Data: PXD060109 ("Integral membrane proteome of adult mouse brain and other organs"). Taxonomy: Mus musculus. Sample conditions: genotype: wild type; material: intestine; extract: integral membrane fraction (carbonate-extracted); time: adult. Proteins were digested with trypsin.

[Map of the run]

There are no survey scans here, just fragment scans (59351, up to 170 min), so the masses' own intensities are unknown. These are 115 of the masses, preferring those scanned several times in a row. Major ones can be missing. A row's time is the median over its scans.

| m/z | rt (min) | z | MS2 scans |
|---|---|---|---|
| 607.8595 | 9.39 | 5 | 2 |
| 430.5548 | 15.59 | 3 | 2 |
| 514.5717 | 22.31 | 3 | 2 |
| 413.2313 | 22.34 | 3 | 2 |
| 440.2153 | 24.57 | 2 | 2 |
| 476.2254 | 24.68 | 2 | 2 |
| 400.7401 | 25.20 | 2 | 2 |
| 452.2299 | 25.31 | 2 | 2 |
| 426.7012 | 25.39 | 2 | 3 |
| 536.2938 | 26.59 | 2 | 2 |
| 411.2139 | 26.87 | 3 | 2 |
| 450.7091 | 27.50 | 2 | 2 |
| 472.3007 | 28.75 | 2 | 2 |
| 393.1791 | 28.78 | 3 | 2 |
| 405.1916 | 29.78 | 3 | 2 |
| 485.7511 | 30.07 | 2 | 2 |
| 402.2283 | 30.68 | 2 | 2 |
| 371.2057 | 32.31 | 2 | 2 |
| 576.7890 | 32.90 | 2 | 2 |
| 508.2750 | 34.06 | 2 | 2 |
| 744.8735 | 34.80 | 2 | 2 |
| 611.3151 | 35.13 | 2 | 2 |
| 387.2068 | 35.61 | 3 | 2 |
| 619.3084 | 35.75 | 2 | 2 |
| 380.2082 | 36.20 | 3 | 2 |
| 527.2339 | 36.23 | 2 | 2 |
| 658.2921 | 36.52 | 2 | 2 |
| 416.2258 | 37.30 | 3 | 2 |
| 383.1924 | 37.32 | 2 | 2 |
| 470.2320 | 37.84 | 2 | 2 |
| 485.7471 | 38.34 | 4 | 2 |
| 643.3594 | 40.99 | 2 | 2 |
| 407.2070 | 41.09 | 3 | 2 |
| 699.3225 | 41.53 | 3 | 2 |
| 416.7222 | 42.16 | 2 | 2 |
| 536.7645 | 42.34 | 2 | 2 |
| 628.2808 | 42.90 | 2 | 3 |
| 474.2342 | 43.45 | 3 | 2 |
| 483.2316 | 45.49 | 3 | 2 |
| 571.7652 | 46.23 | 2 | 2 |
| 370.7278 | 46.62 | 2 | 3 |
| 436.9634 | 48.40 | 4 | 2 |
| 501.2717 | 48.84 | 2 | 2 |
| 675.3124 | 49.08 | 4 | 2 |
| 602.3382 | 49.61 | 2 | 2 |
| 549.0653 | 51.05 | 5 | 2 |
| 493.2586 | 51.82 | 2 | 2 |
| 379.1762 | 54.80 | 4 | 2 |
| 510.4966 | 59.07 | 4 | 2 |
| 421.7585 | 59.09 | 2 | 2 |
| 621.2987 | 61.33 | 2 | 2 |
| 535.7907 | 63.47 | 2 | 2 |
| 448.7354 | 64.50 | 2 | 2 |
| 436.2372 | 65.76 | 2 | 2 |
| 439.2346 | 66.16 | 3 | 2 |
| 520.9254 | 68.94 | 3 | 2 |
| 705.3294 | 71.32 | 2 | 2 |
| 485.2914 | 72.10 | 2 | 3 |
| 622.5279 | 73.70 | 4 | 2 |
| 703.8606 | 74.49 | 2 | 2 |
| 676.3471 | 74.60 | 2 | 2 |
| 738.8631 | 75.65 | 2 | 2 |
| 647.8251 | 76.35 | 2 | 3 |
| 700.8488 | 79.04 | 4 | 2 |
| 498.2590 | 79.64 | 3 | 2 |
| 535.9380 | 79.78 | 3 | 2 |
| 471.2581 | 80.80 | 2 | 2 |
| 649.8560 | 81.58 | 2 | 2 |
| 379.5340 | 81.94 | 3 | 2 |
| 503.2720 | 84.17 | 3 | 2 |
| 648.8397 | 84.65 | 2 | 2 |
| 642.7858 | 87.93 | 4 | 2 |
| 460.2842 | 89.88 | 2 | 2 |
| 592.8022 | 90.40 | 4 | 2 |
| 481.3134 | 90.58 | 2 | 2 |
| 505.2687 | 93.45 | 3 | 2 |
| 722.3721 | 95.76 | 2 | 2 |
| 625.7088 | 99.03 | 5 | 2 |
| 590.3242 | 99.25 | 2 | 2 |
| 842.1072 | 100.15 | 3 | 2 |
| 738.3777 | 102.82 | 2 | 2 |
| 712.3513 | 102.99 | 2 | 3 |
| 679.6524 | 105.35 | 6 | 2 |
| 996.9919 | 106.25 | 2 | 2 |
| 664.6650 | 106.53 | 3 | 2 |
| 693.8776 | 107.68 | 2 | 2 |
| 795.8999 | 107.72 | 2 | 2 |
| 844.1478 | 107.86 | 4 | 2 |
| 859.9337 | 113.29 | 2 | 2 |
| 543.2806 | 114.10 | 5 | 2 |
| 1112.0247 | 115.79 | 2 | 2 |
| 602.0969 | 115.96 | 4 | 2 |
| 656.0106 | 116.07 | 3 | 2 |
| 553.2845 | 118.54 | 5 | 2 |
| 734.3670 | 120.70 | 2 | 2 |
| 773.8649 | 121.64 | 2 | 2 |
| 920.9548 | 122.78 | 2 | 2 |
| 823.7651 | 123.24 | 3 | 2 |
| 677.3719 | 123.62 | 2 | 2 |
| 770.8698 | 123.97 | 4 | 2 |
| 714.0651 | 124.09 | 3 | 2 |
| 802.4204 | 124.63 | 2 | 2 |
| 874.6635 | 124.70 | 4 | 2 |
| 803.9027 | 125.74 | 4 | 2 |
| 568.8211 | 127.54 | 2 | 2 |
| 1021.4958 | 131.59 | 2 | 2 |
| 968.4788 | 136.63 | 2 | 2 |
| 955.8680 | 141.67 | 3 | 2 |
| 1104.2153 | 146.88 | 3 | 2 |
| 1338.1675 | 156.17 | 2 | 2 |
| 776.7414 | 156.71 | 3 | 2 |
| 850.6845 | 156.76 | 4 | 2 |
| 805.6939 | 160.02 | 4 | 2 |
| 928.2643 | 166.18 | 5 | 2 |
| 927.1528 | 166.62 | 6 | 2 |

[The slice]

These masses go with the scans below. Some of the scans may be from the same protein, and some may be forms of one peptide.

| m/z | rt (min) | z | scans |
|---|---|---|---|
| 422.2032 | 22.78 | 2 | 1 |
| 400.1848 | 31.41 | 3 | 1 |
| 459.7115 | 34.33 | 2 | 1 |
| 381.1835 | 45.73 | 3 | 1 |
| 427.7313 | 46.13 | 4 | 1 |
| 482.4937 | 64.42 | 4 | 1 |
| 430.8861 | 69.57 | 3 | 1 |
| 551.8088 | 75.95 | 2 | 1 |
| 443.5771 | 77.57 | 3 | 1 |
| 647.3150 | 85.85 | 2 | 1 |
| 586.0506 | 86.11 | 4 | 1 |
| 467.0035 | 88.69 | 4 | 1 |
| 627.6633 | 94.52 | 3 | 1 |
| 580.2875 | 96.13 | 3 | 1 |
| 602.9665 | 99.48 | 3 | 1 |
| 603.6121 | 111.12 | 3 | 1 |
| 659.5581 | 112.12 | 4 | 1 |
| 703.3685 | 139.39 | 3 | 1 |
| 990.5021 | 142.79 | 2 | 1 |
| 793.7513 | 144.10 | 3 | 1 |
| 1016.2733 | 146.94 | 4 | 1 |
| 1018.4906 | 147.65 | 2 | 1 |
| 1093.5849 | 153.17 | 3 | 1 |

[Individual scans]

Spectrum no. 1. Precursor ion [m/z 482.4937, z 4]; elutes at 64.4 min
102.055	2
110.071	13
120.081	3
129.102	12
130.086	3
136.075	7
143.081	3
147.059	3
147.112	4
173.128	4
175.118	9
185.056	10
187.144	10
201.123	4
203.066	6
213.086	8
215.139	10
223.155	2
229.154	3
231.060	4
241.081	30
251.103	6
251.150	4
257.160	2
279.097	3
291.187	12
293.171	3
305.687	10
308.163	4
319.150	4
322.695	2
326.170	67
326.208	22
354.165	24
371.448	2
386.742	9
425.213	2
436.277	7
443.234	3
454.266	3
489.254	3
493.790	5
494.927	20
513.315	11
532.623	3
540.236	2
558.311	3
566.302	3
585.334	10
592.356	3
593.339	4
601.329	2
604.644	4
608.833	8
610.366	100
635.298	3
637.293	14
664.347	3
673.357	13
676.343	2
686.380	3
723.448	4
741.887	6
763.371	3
Interpretation: DDTLHETEDVKEAIRR
Certainty: 0.99
From: Cytochrome b-c1 complex subunit 7 (Uqcrb, Q9D855)
Fragment ions:
m/z 494.927: y12(3+)
m/z 110.071: H immonium
m/z 673.357: y11(2+)
m/z 291.187: y7(3+)
m/z 175.118: y1
m/z 386.742: y6(2+)
m/z 608.833: y10(2+)
m/z 436.277: y7(2+)
m/z 741.887: y12(2+)
m/z 203.066: a2
m/z 493.790: y8(2+)
m/z 604.644: y15(3+)
m/z 231.060: b2
m/z 664.347: y11-H2O(2+)
m/z 566.302: y14(3+)
m/z 558.311: y9(2+)
m/z 532.623: y13(3+)
m/z 102.055: E immonium
m/z 322.695: y5(2+)

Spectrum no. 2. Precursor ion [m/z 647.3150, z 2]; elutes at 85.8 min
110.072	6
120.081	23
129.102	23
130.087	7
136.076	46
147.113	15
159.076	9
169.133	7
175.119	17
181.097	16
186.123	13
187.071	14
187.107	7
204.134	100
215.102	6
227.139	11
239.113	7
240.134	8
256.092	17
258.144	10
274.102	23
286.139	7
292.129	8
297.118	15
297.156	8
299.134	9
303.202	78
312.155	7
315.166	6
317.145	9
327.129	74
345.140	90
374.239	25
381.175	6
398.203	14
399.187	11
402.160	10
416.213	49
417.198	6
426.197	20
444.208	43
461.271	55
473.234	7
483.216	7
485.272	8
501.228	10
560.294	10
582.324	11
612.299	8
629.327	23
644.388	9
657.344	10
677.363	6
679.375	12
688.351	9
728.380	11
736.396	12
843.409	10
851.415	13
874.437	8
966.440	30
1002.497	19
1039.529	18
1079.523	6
Interpretation: YQQDDWVLAR
Certainty: 0.90
From: Immunity-related GTPase family M protein 2 (Irgm2, A0A140LIF8)
Fragment ions:
m/z 136.076: Y immonium
m/z 1002.497: y8
m/z 175.119: y1
m/z 644.388: y5
m/z 292.129: b2
m/z 874.437: y7

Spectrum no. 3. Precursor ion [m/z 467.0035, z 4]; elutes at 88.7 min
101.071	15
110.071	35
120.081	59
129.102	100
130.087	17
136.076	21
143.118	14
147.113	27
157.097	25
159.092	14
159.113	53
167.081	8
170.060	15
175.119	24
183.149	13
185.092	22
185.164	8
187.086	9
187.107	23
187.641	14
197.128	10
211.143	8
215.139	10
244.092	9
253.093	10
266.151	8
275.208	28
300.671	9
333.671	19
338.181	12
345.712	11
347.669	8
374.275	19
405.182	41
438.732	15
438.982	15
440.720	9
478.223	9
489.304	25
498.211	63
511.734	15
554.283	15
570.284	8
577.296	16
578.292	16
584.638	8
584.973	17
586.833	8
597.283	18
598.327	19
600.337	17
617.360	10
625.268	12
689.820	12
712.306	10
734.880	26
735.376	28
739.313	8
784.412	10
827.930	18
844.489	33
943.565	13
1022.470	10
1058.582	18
Interpretation: IPSVSWHDVGGLQDVKK
Certainty: 0.99
From: Peroxisomal ATPase PEX6 (Pex6, Q99LC9)
Fragment ions:
m/z 129.102: y1-H2O
m/z 110.071: H immonium
m/z 844.489: y8
m/z 275.208: y2
m/z 735.376: y13(2+) M+1
m/z 147.113: y1
m/z 734.880: y13(2+)
m/z 489.304: y4
m/z 598.327: y11(2+)
m/z 374.275: y3
m/z 827.930: y15(2+)
m/z 1058.582: y10
m/z 130.087: y1-NH3
m/z 600.337: y5-NH3
m/z 438.982: y16(4+) M+1
m/z 438.732: y16(4+)
m/z 101.071: Q immonium
m/z 187.641: y3(2+)
m/z 159.092: W immonium
m/z 943.565: y9
m/z 183.149: a2
m/z 617.360: y5
m/z 784.412: y14(2+)
m/z 300.671: y5-NH3(2+)
m/z 211.143: b2
m/z 584.638: y16(3+)

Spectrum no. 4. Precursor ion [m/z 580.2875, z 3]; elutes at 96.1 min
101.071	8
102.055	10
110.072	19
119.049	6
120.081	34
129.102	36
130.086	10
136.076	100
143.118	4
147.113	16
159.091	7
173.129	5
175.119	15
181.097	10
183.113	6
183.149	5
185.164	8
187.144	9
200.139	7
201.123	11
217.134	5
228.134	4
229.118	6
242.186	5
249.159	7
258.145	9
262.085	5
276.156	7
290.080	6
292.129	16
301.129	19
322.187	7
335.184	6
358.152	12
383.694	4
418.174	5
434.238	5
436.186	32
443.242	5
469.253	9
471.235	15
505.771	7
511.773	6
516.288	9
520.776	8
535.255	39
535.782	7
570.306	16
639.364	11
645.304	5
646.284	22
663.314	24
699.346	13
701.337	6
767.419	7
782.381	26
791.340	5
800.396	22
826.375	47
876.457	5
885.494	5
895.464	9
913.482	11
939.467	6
Interpretation: YHGLVETLYQVC[+57.0215]EK
Certainty: 0.99
From: Immunity-related GTPase family M protein 2 (Irgm2, A0A140LIF8)
Fragment ions:
m/z 136.076: Y immonium
m/z 826.375: y6
m/z 535.255: y4
m/z 129.102: y1-H2O
m/z 436.186: y3
m/z 782.381: b7-H2O
m/z 663.314: y5
m/z 646.284: y5-NH3
m/z 800.396: b7
m/z 110.072: H immonium
m/z 301.129: b2
m/z 570.306: b5
m/z 147.113: y1
m/z 292.129: YQ internal
m/z 471.235: b4
m/z 699.346: b6
m/z 358.152: b3
m/z 913.482: b8
m/z 201.123: VE-CO internal
m/z 130.086: y1-NH3
m/z 102.055: E immonium
m/z 258.145: y2-H2O
m/z 895.464: b8-H2O
m/z 101.071: Q immonium
m/z 276.156: y2
m/z 200.139: QV-CO internal
m/z 939.467: y7
m/z 290.080: C[+57.0215]E internal
m/z 229.118: VE internal
m/z 443.242: a4
m/z 645.304: y5-H2O
m/z 262.085: C[+57.0215]E-CO internal
m/z 418.174: y3-H2O
m/z 228.134: QV internal

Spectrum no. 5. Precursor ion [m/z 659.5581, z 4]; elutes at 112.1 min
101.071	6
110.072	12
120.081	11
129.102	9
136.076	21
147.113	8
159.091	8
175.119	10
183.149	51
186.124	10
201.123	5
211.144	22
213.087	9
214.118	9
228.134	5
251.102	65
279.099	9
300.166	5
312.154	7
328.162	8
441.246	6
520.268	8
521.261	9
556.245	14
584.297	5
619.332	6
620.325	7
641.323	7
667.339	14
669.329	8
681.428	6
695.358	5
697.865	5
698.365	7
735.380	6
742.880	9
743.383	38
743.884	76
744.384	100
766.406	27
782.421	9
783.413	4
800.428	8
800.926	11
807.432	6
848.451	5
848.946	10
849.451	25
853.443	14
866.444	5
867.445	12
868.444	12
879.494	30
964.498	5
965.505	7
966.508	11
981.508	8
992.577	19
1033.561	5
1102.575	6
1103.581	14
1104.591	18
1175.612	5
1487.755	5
Interpretation: EVHDSC[+57.0215]NNGNIINWQALIHEDR as its M+1 isotope
Certainty: 0.85
From: Pentraxin family member (Mptx2, D3YYJ7)
Fragment ions:
m/z 853.443: y7
m/z 556.245: y4
m/z 110.072: H immonium
m/z 175.119: y1
m/z 782.421: y6
m/z 669.329: y5
m/z 159.091: W immonium
m/z 981.508: y8
m/z 641.323: y10(2+)
m/z 698.365: y11(2+) M+1
m/z 101.071: Q immonium
m/z 697.865: y11(2+)
m/z 201.123: a2
m/z 584.297: y9(2+)

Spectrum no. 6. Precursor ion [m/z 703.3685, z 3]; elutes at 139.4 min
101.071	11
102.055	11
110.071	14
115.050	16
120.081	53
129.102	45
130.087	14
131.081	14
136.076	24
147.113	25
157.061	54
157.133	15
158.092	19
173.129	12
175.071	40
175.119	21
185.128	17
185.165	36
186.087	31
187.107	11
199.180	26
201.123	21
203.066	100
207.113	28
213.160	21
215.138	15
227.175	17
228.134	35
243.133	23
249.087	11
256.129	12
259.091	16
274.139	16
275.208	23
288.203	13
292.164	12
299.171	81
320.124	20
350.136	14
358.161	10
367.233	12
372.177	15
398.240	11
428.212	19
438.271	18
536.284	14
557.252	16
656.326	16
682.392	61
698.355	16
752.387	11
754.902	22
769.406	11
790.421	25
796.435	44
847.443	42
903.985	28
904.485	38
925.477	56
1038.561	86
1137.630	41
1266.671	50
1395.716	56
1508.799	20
Interpretation: SDVLNALEEVIENPFYKK
Certainty: 0.99
From: UDP-glucuronosyltransferase 2B17 (Ugt2b17, P17717)
Fragment ions:
m/z 203.066: b2
m/z 1038.561: y8
m/z 299.171: LNA internal
m/z 682.392: y5
m/z 925.477: y7
m/z 1395.716: y11
m/z 120.081: F immonium
m/z 1266.671: y10
m/z 129.102: y1-H2O
m/z 796.435: y6
m/z 847.443: y14(2+)
m/z 1137.630: y9
m/z 175.071: a2
m/z 904.485: y15(2+) M+1
m/z 185.165: VL-CO internal
m/z 228.134: LN internal
m/z 186.087: NA internal
m/z 903.985: y15(2+)
m/z 147.113: y1
m/z 790.421: y13(2+)
m/z 136.076: Y immonium
m/z 275.208: y2
m/z 243.133: LE internal
m/z 754.902: y12(2+)
m/z 213.160: VL internal
m/z 1508.799: y12
m/z 158.092: NA-CO internal
m/z 428.212: NALE internal
m/z 438.271: y3
m/z 185.128: AL internal
m/z 698.355: y11(2+)
m/z 274.139: a3
m/z 259.091: EE internal
m/z 157.133: AL-CO internal
m/z 372.177: LEE internal
m/z 215.138: LE-CO internal
m/z 536.284: PFYK internal
m/z 130.087: y1-NH3
m/z 292.164: YK internal
m/z 398.240: VLNA internal
m/z 102.055: E immonium
m/z 358.161: EEV internal

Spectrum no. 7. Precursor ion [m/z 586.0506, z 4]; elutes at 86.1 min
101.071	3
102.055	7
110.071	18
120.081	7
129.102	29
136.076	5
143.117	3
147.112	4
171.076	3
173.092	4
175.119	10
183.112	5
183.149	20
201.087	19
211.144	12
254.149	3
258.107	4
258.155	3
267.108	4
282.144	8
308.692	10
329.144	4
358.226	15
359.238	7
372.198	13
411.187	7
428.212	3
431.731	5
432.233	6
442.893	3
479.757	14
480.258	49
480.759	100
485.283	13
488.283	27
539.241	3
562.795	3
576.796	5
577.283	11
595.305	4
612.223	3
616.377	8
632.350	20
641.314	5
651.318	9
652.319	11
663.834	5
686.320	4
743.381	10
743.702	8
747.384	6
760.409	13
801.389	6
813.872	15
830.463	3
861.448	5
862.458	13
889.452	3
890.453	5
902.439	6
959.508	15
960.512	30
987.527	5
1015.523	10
Interpretation: LGLMRDDTLHETEDVKEAIR
Certainty: 0.99
From: Cytochrome b-c1 complex subunit 7 (Uqcrb, Q9D855)
Fragment ions:
m/z 480.258: y8(2+)
m/z 488.283: y4
m/z 110.071: H immonium
m/z 813.872: b14(2+)
m/z 358.226: y6(2+)
m/z 959.508: y8
m/z 175.119: y1
m/z 1015.523: b9
m/z 308.692: y5(2+)
m/z 616.377: y5
m/z 359.238: y3
m/z 102.055: E immonium
m/z 902.439: b8
m/z 801.389: b7
m/z 576.796: b10(2+)
m/z 641.314: b11(2+)
m/z 663.834: y11(2+)
m/z 987.527: a9
m/z 595.305: y10(2+)
m/z 143.117: a2
m/z 442.893: y11(3+)
m/z 830.463: y7

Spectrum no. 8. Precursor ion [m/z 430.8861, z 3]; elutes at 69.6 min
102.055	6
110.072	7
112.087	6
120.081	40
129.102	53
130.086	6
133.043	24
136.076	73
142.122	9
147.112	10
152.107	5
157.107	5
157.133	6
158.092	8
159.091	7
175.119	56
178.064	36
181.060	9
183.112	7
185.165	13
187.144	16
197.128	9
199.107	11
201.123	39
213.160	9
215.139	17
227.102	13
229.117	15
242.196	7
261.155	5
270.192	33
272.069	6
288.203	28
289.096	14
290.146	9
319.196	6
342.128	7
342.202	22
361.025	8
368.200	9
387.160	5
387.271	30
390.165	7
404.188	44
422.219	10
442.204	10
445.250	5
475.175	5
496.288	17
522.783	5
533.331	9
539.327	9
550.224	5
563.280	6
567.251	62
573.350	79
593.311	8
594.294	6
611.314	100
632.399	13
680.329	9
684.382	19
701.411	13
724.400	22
Interpretation: RLPEDLYNDR
Certainty: 0.99
From: Cytochrome b-c1 complex subunit 7 (Uqcrb, Q9D855)
Fragment ions:
m/z 611.314: b5
m/z 136.076: Y immonium
m/z 567.251: y4
m/z 175.119: y1
m/z 404.188: y3
m/z 270.192: b2
m/z 724.400: b6
m/z 496.288: b4
m/z 680.329: y5
m/z 290.146: y2
m/z 158.092: y1-NH3
m/z 342.128: PED internal
m/z 242.196: a2
m/z 102.055: E immonium
m/z 112.087: R-NH3 immonium
m/z 387.160: y3-NH3
m/z 550.224: y4-NH3
m/z 157.107: y1-H2O

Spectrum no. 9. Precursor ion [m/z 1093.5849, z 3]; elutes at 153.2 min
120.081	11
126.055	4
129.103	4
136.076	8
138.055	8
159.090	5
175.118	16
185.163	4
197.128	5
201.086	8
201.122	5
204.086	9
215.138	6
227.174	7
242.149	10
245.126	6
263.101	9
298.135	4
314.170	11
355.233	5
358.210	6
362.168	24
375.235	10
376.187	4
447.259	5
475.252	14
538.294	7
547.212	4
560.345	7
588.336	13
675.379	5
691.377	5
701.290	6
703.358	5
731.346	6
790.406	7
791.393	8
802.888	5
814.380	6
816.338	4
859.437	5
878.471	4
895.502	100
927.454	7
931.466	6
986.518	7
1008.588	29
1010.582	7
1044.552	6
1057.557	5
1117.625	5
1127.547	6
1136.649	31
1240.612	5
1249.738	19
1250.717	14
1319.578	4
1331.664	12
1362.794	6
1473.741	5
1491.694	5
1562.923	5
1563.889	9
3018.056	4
Interpretation: FDVLLSDPVASC[+57.0215]GELIAELLQIPFLYSIR
Certainty: 0.99
From: UDP-glucuronosyltransferase 2B17 (Ugt2b17, P17717)
Fragment ions:
m/z 895.502: y7
m/z 1136.649: y9
m/z 1008.588: y8
m/z 362.168: b3
m/z 1249.738: y10
m/z 175.118: y1
m/z 475.252: b4
m/z 588.336: b5
m/z 120.081: F immonium
m/z 314.170: IAE internal
m/z 375.235: y3
m/z 242.149: LQ internal
m/z 263.101: b2
m/z 136.076: Y immonium
m/z 201.086: AE internal
m/z 790.406: b7
m/z 560.345: a5
m/z 538.294: y4
m/z 227.174: LL internal
m/z 986.518: b9
m/z 1362.794: y11
m/z 245.126: PF internal
m/z 358.210: y3-NH3
m/z 1057.557: b10
m/z 201.122: LS internal
m/z 197.128: PV internal
m/z 1562.923: y13
m/z 355.233: LLQ internal
m/z 447.259: a4
m/z 675.379: b6
m/z 878.471: y7-NH3

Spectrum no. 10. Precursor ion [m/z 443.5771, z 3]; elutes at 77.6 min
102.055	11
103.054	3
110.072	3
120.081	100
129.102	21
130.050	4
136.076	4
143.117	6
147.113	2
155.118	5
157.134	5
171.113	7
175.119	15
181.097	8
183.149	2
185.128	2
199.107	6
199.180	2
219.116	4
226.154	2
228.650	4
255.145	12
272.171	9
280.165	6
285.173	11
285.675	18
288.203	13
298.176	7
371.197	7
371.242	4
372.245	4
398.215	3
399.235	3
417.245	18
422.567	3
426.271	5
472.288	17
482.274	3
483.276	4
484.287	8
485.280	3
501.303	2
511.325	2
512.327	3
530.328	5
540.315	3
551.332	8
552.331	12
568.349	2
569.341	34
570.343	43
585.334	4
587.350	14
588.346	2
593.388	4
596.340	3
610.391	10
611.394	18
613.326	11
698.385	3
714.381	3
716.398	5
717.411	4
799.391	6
Interpretation: VRDLEEGLELR
Certainty: 0.99
From: Peroxisomal ATPase PEX6 (Pex6, Q99LC9)
Fragment ions:
m/z 120.081: b2-NH3(2+)
m/z 569.341: y5-H2O
m/z 417.245: y3
m/z 175.119: y1
m/z 587.350: y5
m/z 288.203: y2
m/z 285.173: y5-H2O(2+)
m/z 613.326: b5
m/z 102.055: E immonium
m/z 484.287: b4
m/z 171.113: GL internal
m/z 799.391: b7
m/z 143.117: GL-CO internal
m/z 716.398: y6
m/z 530.328: y4
m/z 585.334: a5
m/z 698.385: y6-H2O
m/z 399.235: y3-H2O
Probable co-eluting peptide: ALKPTVFPTVPR [z=3] - b2 185.128, y2 272.171, y3 371.242, y4 472.288, b5 511.325, b6 610.391

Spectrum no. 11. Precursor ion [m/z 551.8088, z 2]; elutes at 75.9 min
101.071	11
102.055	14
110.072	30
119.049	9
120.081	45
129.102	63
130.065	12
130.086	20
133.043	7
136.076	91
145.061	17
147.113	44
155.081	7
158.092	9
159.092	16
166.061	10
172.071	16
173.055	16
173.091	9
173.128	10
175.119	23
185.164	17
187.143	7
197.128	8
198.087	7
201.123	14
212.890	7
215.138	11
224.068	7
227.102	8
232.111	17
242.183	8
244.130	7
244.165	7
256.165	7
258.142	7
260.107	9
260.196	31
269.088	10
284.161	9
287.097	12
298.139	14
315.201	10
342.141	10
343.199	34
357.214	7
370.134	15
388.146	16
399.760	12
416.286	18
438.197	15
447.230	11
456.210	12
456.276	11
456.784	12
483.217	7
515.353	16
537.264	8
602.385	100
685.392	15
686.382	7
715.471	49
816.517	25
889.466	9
Interpretation: DGNTLSVGVIK
Certainty: 0.99
From: Immunity-related GTPase family M protein 2 (Irgm2, A0A140LIF8)
Fragment ions:
m/z 602.385: y6
m/z 129.102: y1-H2O
m/z 715.471: y7
m/z 147.113: y1
m/z 343.199: SVGV internal
m/z 260.196: y2
m/z 816.517: y8
m/z 130.086: y1-NH3
m/z 416.286: y4
m/z 145.061: a2
m/z 515.353: y5
m/z 173.055: b2
m/z 388.146: b4
m/z 370.134: b4-H2O
m/z 399.760: y8-H2O(2+)
m/z 287.097: b3
m/z 456.784: y9-H2O(2+)
m/z 269.088: b3-H2O
m/z 242.183: y2-H2O
m/z 256.165: VGV internal
m/z 483.217: b5-H2O
m/z 357.214: LSVG internal
m/z 244.130: SVG internal

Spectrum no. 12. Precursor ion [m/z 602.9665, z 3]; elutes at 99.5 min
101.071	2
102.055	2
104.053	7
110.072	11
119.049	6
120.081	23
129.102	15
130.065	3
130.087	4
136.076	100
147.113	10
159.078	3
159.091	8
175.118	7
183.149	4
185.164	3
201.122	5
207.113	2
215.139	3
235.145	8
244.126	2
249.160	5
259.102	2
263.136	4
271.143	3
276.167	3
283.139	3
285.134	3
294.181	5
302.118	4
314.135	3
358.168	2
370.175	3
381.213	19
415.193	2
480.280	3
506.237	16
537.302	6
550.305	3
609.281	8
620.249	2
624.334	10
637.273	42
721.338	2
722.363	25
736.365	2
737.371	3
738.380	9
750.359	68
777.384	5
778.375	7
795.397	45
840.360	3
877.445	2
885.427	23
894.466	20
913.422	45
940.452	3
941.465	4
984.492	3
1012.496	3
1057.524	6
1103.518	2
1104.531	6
Interpretation: RGEYMLYVGNSGVSFK
Certainty: 0.99
From: Pentraxin family member (Mptx2, D3YYJ7)
Fragment ions:
m/z 136.076: Y immonium
m/z 750.359: b6
m/z 795.397: y8
m/z 913.422: b7
m/z 637.273: b5
m/z 722.363: a6
m/z 120.081: F immonium
m/z 885.427: a7
m/z 894.466: y9
m/z 381.213: y3
m/z 506.237: b4
m/z 129.102: y1-H2O
m/z 147.113: y1
m/z 624.334: y6
m/z 738.380: y7
m/z 609.281: a5
m/z 235.145: YV-CO internal
m/z 778.375: y8-NH3
m/z 104.053: M immonium
m/z 537.302: y5
m/z 1057.524: y10
m/z 294.181: y2
m/z 777.384: y8-H2O
m/z 130.087: y1-NH3
m/z 263.136: YV internal
m/z 480.280: y4
m/z 1012.496: b8
m/z 984.492: a8
m/z 877.445: y9-NH3
m/z 259.102: GNS internal
m/z 102.055: E immonium
m/z 620.249: b5-NH3
m/z 358.168: VGNS internal

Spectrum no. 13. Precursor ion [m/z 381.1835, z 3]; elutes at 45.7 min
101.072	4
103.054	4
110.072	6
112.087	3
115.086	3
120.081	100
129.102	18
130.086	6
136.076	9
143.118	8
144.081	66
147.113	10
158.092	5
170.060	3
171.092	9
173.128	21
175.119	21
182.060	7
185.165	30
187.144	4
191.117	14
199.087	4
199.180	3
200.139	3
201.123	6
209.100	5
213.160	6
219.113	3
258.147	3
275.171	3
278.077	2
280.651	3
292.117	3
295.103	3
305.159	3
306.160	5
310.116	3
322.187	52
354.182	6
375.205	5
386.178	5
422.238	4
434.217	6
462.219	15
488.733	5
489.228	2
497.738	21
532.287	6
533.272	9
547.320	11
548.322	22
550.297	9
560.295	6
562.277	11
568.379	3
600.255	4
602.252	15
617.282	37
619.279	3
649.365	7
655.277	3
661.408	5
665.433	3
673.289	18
Interpretation: FATDRNDFR
Certainty: 0.99
From: Mitochondrial import receptor subunit TOM6 homolog (Tomm6, Q9CQN3)
Fragment ions:
m/z 120.081: F immonium
m/z 322.187: y2
m/z 497.738: y8(2+)
m/z 175.119: y1
m/z 462.219: y7(2+)
m/z 191.117: a2
m/z 354.182: y5(2+)
m/z 386.178: DRN internal
m/z 158.092: y1-NH3
m/z 488.733: y8-H2O(2+)
m/z 112.087: R-NH3 immonium
m/z 219.113: b2
m/z 305.159: y2-NH3
m/z 489.228: y8-NH3(2+)

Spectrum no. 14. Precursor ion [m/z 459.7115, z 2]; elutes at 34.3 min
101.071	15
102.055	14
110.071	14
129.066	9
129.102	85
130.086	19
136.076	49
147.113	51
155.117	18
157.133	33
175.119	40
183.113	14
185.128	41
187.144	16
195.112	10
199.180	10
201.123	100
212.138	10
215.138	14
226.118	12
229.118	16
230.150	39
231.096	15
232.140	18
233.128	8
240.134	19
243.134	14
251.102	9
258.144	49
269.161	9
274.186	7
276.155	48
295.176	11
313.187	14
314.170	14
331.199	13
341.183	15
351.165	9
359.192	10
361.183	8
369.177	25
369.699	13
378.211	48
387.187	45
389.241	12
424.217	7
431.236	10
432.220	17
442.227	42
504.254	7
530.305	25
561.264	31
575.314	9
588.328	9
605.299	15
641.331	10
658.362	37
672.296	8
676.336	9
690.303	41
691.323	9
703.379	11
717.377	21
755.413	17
Interpretation: DLEEAEGR
Certainty: 0.99
From: Delta-1-pyrroline-5-carboxylate synthase (Aldh18a1, Q9Z110)
Fragment ions:
m/z 201.123: a2
m/z 690.303: y6
m/z 175.119: y1
m/z 561.264: y5
m/z 232.140: y2
m/z 432.220: y4
m/z 229.118: b2
m/z 102.055: E immonium
m/z 361.183: y3
m/z 672.296: y6-H2O

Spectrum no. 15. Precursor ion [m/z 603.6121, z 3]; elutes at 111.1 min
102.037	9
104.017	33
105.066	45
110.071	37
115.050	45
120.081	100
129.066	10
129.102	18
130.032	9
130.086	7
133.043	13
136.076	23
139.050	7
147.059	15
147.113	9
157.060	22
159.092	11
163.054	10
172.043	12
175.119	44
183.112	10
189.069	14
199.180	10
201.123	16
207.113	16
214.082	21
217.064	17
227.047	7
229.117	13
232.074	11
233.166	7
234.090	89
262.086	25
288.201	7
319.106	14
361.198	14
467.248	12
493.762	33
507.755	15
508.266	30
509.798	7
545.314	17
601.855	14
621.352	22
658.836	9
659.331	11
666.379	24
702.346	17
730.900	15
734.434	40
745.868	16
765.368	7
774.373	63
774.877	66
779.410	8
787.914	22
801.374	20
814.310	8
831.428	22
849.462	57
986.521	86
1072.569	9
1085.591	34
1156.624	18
Interpretation: SC[+71.0371]GSSC[+57.0215]AVHDLIFWR
Certainty: 0.75
From: a variant or close relative of Reticulon-3 (Rtn3, Q9ES97), if the peptide is right
Fragment ions:
m/z 120.081: F immonium
m/z 234.090: a2
m/z 986.521: y7
m/z 774.877: y13(2+) M+1
m/z 774.373: y13(2+)
m/z 849.462: y6
m/z 175.119: y1
m/z 734.434: y5
m/z 110.071: H immonium
m/z 1085.591: y8
m/z 493.762: y7(2+)
m/z 508.266: y3
m/z 262.086: b2
m/z 621.352: y4
m/z 1156.624: y9
m/z 702.346: y11(2+)
m/z 201.123: DL-CO internal
m/z 745.868: y12(2+)
m/z 361.198: y2
m/z 319.106: b3
m/z 133.043: C(cam) immonium
m/z 229.117: DL internal
m/z 232.074: C[+71.0371]G internal
m/z 159.092: W immonium
m/z 658.836: y10(2+)
m/z 765.368: y13-H2O(2+)

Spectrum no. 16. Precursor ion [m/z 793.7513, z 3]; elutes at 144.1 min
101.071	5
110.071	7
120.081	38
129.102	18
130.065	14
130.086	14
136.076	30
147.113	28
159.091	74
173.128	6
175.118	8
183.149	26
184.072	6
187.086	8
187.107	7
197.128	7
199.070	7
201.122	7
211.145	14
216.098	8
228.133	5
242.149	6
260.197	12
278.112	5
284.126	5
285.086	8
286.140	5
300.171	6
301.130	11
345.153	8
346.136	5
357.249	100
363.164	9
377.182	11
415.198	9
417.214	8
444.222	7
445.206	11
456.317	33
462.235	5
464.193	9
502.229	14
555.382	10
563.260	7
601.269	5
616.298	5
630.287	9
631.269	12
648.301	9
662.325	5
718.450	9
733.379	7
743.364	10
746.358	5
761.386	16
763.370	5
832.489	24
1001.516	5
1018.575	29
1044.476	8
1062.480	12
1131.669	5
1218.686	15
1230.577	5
Interpretation: QSFVGEIWDVSLWNYVVPIK
Certainty: 0.99
From: Pentraxin family member (Mptx2, D3YYJ7)
Fragment ions:
m/z 357.249: y3
m/z 159.091: W immonium
m/z 120.081: F immonium
m/z 456.317: y4
m/z 136.076: Y immonium
m/z 1018.575: y8
m/z 147.113: y1
m/z 183.149: PI-CO internal
m/z 832.489: y7
m/z 129.102: y1-H2O
m/z 761.386: b7
m/z 1218.686: y10
m/z 130.086: y1-NH3
m/z 211.145: PI internal
m/z 502.229: b5-NH3
m/z 631.269: b6-NH3
m/z 260.197: y2
m/z 1062.480: b9
m/z 445.206: b4-NH3
m/z 301.130: WN internal
m/z 377.182: NYV internal
m/z 555.382: y5
m/z 743.364: b7-H2O
m/z 464.193: WNY internal
m/z 648.301: b6
m/z 363.164: b3
m/z 630.287: b6-H2O
m/z 718.450: y6
m/z 415.198: IWD internal
m/z 1044.476: b9-H2O
m/z 216.098: b2
m/z 345.153: b3-H2O
m/z 199.070: b2-NH3
m/z 563.260: WNYV internal
m/z 197.128: VP internal
m/z 201.122: SL internal
m/z 444.222: b4-H2O
m/z 187.107: VS internal
m/z 173.128: SL-CO internal
m/z 300.171: IW internal
m/z 278.112: NY internal
m/z 462.235: b4
m/z 101.071: a1
m/z 1131.669: y9
m/z 346.136: b3-NH3
m/z 1230.577: b11-H2O
m/z 286.140: VGE internal

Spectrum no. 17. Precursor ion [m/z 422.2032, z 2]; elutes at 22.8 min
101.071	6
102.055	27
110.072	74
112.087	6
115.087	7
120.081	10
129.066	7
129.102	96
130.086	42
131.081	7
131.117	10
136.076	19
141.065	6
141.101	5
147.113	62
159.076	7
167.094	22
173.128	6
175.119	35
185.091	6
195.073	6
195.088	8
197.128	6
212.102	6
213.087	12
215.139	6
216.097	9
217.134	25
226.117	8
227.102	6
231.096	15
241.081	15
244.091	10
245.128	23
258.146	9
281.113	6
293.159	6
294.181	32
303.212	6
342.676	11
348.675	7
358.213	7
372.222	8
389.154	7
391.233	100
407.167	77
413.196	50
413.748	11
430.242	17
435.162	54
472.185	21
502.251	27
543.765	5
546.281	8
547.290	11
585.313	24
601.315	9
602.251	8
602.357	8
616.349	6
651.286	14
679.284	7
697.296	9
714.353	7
Interpretation: EEGHPFK
Certainty: 0.98
From: Reticulon-3 (Rtn3, Q9ES97)
Fragment ions:
m/z 391.233: y3
m/z 129.102: y1-H2O
m/z 110.072: H immonium
m/z 147.113: y1
m/z 435.162: b4-H2O
m/z 413.196: precursor-H2O(2+)
m/z 130.086: y1-NH3
m/z 294.181: y2
m/z 102.055: a1
m/z 217.134: PF-CO internal
m/z 585.313: y5
m/z 245.128: PF internal
m/z 167.094: GH-CO internal
m/z 241.081: b2-H2O
m/z 231.096: a2
m/z 120.081: F immonium
m/z 697.296: b6
m/z 195.088: GH internal
m/z 679.284: b6-H2O
m/z 348.675: y6-H2O(2+)
m/z 714.353: y6
m/z 293.159: y5(2+)

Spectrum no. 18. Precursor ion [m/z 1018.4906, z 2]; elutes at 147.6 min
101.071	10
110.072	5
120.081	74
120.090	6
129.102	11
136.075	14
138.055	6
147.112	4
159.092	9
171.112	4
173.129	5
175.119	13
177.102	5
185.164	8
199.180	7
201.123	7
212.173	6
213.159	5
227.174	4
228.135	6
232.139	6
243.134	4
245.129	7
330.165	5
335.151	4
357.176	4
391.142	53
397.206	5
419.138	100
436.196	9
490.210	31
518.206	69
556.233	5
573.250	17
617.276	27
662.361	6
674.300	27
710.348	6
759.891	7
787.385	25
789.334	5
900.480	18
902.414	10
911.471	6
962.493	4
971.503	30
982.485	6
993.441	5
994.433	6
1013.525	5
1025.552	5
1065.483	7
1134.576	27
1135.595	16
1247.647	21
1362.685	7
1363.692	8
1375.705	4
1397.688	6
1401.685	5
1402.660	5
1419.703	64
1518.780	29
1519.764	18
Interpretation: C[+39.9949]AGFVVGDLYALLTHTC[+57.0215]R
Certainty: 0.75
From: Peroxisomal ATPase PEX6 (Pex6, Q99LC9), if the peptide is right
Fragment ions:
m/z 419.138: b4
m/z 120.081: F immonium
m/z 518.206: b5
m/z 1419.703: y12
m/z 391.142: a4
m/z 490.210: a5
m/z 971.503: y8
m/z 1518.780: y13
m/z 1134.576: y9
m/z 674.300: b7
m/z 617.276: b6
m/z 787.385: y6
m/z 1247.647: y10
m/z 900.480: y7
m/z 573.250: y4
m/z 136.075: Y immonium
m/z 175.119: y1
m/z 902.414: b9
m/z 436.196: y3
m/z 1363.692: b13 M+1
m/z 1362.685: b13
m/z 199.180: LL-CO internal
m/z 759.891: y13(2+)
m/z 1065.483: b10
m/z 710.348: y12(2+)
m/z 911.471: y16(2+)
m/z 789.334: b8
m/z 110.072: H immonium
m/z 1401.685: y12-H2O
m/z 556.233: y4-NH3
m/z 1402.660: y12-NH3
m/z 335.151: y2
m/z 227.174: LL internal

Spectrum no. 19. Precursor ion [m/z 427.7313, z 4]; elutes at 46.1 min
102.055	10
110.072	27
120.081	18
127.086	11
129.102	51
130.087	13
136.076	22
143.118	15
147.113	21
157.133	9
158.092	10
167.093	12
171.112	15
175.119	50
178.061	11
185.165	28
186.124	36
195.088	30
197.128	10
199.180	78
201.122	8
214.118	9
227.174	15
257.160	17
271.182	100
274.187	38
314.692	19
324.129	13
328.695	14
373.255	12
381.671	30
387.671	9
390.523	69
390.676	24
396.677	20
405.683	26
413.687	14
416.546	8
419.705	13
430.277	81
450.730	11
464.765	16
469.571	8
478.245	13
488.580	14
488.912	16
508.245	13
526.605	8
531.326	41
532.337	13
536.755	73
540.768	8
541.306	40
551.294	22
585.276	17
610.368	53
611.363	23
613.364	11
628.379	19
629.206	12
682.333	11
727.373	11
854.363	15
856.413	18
Interpretation: LIGHEEKDSAPTGVVR
Certainty: 0.90
From: Immunity-related GTPase family M protein 2 (Irgm2, A0A140LIF8)
Fragment ions:
m/z 430.277: y4
m/z 199.180: a2
m/z 610.368: y6-H2O
m/z 175.119: y1
m/z 531.326: y5
m/z 274.187: y2
m/z 110.072: H immonium
m/z 628.379: y6
m/z 314.692: y6(2+)
m/z 257.160: y2-NH3
m/z 227.174: b2
m/z 324.129: GHE internal
m/z 373.255: y3
m/z 102.055: E immonium
m/z 158.092: y1-NH3
m/z 540.768: b10(2+)

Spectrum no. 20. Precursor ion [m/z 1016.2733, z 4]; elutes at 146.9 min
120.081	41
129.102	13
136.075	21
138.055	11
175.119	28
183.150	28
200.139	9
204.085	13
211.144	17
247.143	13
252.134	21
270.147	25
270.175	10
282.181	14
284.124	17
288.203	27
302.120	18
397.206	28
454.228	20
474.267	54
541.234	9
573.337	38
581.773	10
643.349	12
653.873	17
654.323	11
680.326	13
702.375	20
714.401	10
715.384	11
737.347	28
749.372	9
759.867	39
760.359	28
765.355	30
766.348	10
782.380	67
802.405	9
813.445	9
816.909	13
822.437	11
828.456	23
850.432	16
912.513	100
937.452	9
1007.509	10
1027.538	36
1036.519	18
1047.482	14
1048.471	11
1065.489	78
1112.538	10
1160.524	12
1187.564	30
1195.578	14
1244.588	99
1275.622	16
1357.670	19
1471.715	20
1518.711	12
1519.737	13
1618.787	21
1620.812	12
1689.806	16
Interpretation: LGPNSGQQPGEPLADGLVFLPATLAFNLGC[+57.0215]DPLEVGELR
Certainty: 0.99
From: Peroxisomal ATPase PEX6 (Pex6, Q99LC9)
Fragment ions:
m/z 912.513: y8
m/z 1244.588: y11
m/z 1065.489: b11
m/z 782.380: b8
m/z 474.267: y4
m/z 120.081: F immonium
m/z 573.337: y5
m/z 1027.538: y9
m/z 765.355: b8-NH3
m/z 1187.564: y10
m/z 175.119: y1
m/z 397.206: GEPL internal
m/z 183.150: PL-CO internal
m/z 288.203: y2
m/z 1618.787: y14
m/z 1471.715: y13
m/z 454.228: PLADG internal
m/z 702.375: y6
m/z 1357.670: y12
m/z 1036.519: y19(2+)
m/z 284.124: PGE internal
m/z 211.144: PL internal
m/z 1689.806: y15
m/z 1275.622: b13
m/z 1047.482: b11-H2O
m/z 282.181: PLA internal
m/z 247.143: VF internal
m/z 1518.711: b16
m/z 1048.471: b11-NH3
m/z 654.323: b7

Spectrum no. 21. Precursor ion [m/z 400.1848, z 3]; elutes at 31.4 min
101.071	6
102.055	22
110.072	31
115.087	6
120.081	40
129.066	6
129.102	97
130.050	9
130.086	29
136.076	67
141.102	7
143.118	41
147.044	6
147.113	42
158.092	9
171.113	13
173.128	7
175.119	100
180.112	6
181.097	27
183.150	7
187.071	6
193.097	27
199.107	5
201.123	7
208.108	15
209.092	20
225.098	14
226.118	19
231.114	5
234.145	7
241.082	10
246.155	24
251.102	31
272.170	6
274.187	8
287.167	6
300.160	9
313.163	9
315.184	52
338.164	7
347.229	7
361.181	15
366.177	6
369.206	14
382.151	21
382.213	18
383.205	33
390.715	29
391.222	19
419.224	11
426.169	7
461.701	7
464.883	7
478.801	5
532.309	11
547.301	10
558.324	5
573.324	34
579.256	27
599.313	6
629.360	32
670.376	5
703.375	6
Interpretation: no peptide assigned

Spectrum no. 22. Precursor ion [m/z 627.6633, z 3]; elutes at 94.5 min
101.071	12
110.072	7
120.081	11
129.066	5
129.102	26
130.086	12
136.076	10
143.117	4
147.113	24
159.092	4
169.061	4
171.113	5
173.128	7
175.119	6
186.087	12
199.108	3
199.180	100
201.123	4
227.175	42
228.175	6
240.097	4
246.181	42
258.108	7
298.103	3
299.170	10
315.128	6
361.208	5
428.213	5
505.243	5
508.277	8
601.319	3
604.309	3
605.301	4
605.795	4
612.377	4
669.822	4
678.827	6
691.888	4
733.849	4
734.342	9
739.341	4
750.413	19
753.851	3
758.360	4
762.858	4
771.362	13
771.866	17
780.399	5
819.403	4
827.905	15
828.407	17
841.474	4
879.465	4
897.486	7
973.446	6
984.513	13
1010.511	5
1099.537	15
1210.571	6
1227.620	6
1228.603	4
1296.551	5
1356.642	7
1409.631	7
Interpretation: IILGQEQDSFGGKFDVK
Certainty: 0.99
From: Pentraxin family member (Mptx2, D3YYJ7)
Fragment ions:
m/z 199.180: a2
m/z 227.175: b2
m/z 246.181: y2
m/z 129.102: y1-H2O
m/z 147.113: y1
m/z 750.413: y7
m/z 771.866: y14(2+) M+1
m/z 828.407: y15(2+) M+1
m/z 827.905: y15(2+)
m/z 1099.537: y10
m/z 771.362: y14(2+)
m/z 101.071: Q immonium
m/z 130.086: y1-NH3
m/z 186.087: GQ internal
m/z 120.081: F immonium
m/z 299.170: LGQ internal
m/z 734.342: y13-NH3(2+)
m/z 508.277: y4
m/z 1356.642: y12
m/z 897.486: y8
m/z 258.108: QE internal
m/z 678.827: y12(2+)
m/z 315.128: GQE internal
m/z 1210.571: y11-NH3
m/z 428.213: LGQE internal
m/z 171.113: LG internal
m/z 361.208: y3
m/z 605.795: y11-NH3(2+)
m/z 762.858: y14-NH3(2+)
m/z 669.822: y12-H2O(2+)
m/z 605.301: y11-H2O(2+)
m/z 819.403: y15-NH3(2+)
m/z 733.849: y13-H2O(2+)
m/z 879.465: b8-H2O
m/z 240.097: QE-H2O internal
m/z 143.117: LG-CO internal

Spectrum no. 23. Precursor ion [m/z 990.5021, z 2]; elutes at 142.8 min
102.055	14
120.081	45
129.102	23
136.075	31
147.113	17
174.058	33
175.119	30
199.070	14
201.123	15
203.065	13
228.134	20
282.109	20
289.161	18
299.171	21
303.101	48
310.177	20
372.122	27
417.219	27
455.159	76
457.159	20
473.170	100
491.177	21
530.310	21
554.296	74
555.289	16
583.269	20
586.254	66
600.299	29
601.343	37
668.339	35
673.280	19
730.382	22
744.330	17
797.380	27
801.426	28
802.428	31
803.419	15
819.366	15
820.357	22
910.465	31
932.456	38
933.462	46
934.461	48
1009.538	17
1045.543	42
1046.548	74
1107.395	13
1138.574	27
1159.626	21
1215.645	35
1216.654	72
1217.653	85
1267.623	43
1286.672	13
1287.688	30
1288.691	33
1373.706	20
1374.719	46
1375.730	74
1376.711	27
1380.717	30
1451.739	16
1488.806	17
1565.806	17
Against scan 6, this peptide measures about 128.09 Da lighter. Recurring here: scan 6's b2 and y1. Shifted by that mass: scan 6's y3 to 310.177 (y2 here), y5 to 554.296 (y4 here), y6 to 668.339 (y5 here), y7 to 797.380 (y6 here), y8 to 910.465 (y7 here).
Interpretation: SDVLNALEEVIENPFYK
Certainty: 0.99
From: UDP-glucuronosyltransferase 2B17 (Ugt2b17, P17717)
Fragment ions:
m/z 554.296: y4
m/z 120.081: F immonium
m/z 1267.623: y10
m/z 668.339: y5
m/z 910.465: y7
m/z 136.075: Y immonium
m/z 1380.717: y11
m/z 600.299: b6
m/z 1138.574: y9
m/z 797.380: y6
m/z 129.102: y1-H2O
m/z 299.171: LNA internal
m/z 583.269: b6-NH3
m/z 310.177: y2
m/z 1009.538: y8
m/z 147.113: y1
m/z 1451.739: y12
m/z 102.055: E immonium
m/z 203.065: b2

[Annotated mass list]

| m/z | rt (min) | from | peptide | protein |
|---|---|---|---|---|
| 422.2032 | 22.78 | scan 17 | EEGHPFK | Rtn3 |
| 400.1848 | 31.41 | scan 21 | unknown | - |
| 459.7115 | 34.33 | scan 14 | DLEEAEGR | Aldh18a1 |
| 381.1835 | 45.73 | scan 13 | FATDRNDFR | Tomm6 |
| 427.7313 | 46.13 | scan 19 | LIGHEEKDSAPTGVVR | Irgm2 |
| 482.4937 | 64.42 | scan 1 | DDTLHETEDVKEAIRR | Uqcrb |
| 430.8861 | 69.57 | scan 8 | RLPEDLYNDR | Uqcrb |
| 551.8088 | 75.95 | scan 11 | DGNTLSVGVIK | Irgm2 |
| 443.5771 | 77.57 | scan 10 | VRDLEEGLELR | Pex6 |
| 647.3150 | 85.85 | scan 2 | YQQDDWVLAR | Irgm2 |
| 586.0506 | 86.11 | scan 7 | LGLMRDDTLHETEDVKEAIR | Uqcrb |
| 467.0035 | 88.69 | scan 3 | IPSVSWHDVGGLQDVKK | Pex6 |
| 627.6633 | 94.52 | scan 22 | IILGQEQDSFGGKFDVK | Mptx2 |
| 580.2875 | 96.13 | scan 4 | YHGLVETLYQVC[+57.0215]EK | Irgm2 |
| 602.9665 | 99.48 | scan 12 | RGEYMLYVGNSGVSFK | Mptx2 |
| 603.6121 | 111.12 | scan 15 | SC[+71.0371]GSSC[+57.0215]AVHDLIFWR (uncertain) | a variant or close relative of Rtn3, if the peptide is right |
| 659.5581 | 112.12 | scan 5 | EVHDSC[+57.0215]NNGNIINWQALIHEDR as its M+1 isotope | Mptx2 |
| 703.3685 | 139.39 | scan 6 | SDVLNALEEVIENPFYKK | Ugt2b17 |
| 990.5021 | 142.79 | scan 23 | SDVLNALEEVIENPFYK | Ugt2b17 |
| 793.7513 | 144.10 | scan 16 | QSFVGEIWDVSLWNYVVPIK | Mptx2 |
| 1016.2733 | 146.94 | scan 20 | LGPNSGQQPGEPLADGLVFLPATLAFNLGC[+57.0215]DPLEVGELR | Pex6 |
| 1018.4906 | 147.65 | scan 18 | C[+39.9949]AGFVVGDLYALLTHTC[+57.0215]R (uncertain) | Pex6, if the peptide is right |
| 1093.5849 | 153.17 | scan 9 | FDVLLSDPVASC[+57.0215]GELIAELLQIPFLYSIR | Ugt2b17 |

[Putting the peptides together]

- Scans 1, 7 and 8: 3 peptides of Cytochrome b-c1 complex subunit 7 (Uqcrb, Q9D855). These scans cover residues 30-59 of its 111 residues.
- Scans 2, 4, 11 and 19: 4 peptides of Immunity-related GTPase family M protein 2 (Irgm2, A0A140LIF8). These scans cover residues 25-35, 86-101, 245-258 and 330-339 of its 395 residues.
- Scans 3, 10 and 20: 3 peptides of Peroxisomal ATPase PEX6 (Pex6, Q99LC9). These scans cover residues 255-293, 700-716 and 931-941 of its 981 residues. Scan 18 may belong here too.
- Scans 5, 12, 16 and 22: 4 peptides of Pentraxin family member (Mptx2, D3YYJ7). These scans cover residues 87-102 and 150-208 of its 219 residues.
- Scans 6, 9 and 23: 3 peptides of UDP-glucuronosyltransferase 2B17 (Ugt2b17, P17717). These scans cover residues 146-174 and 424-441 of its 530 residues.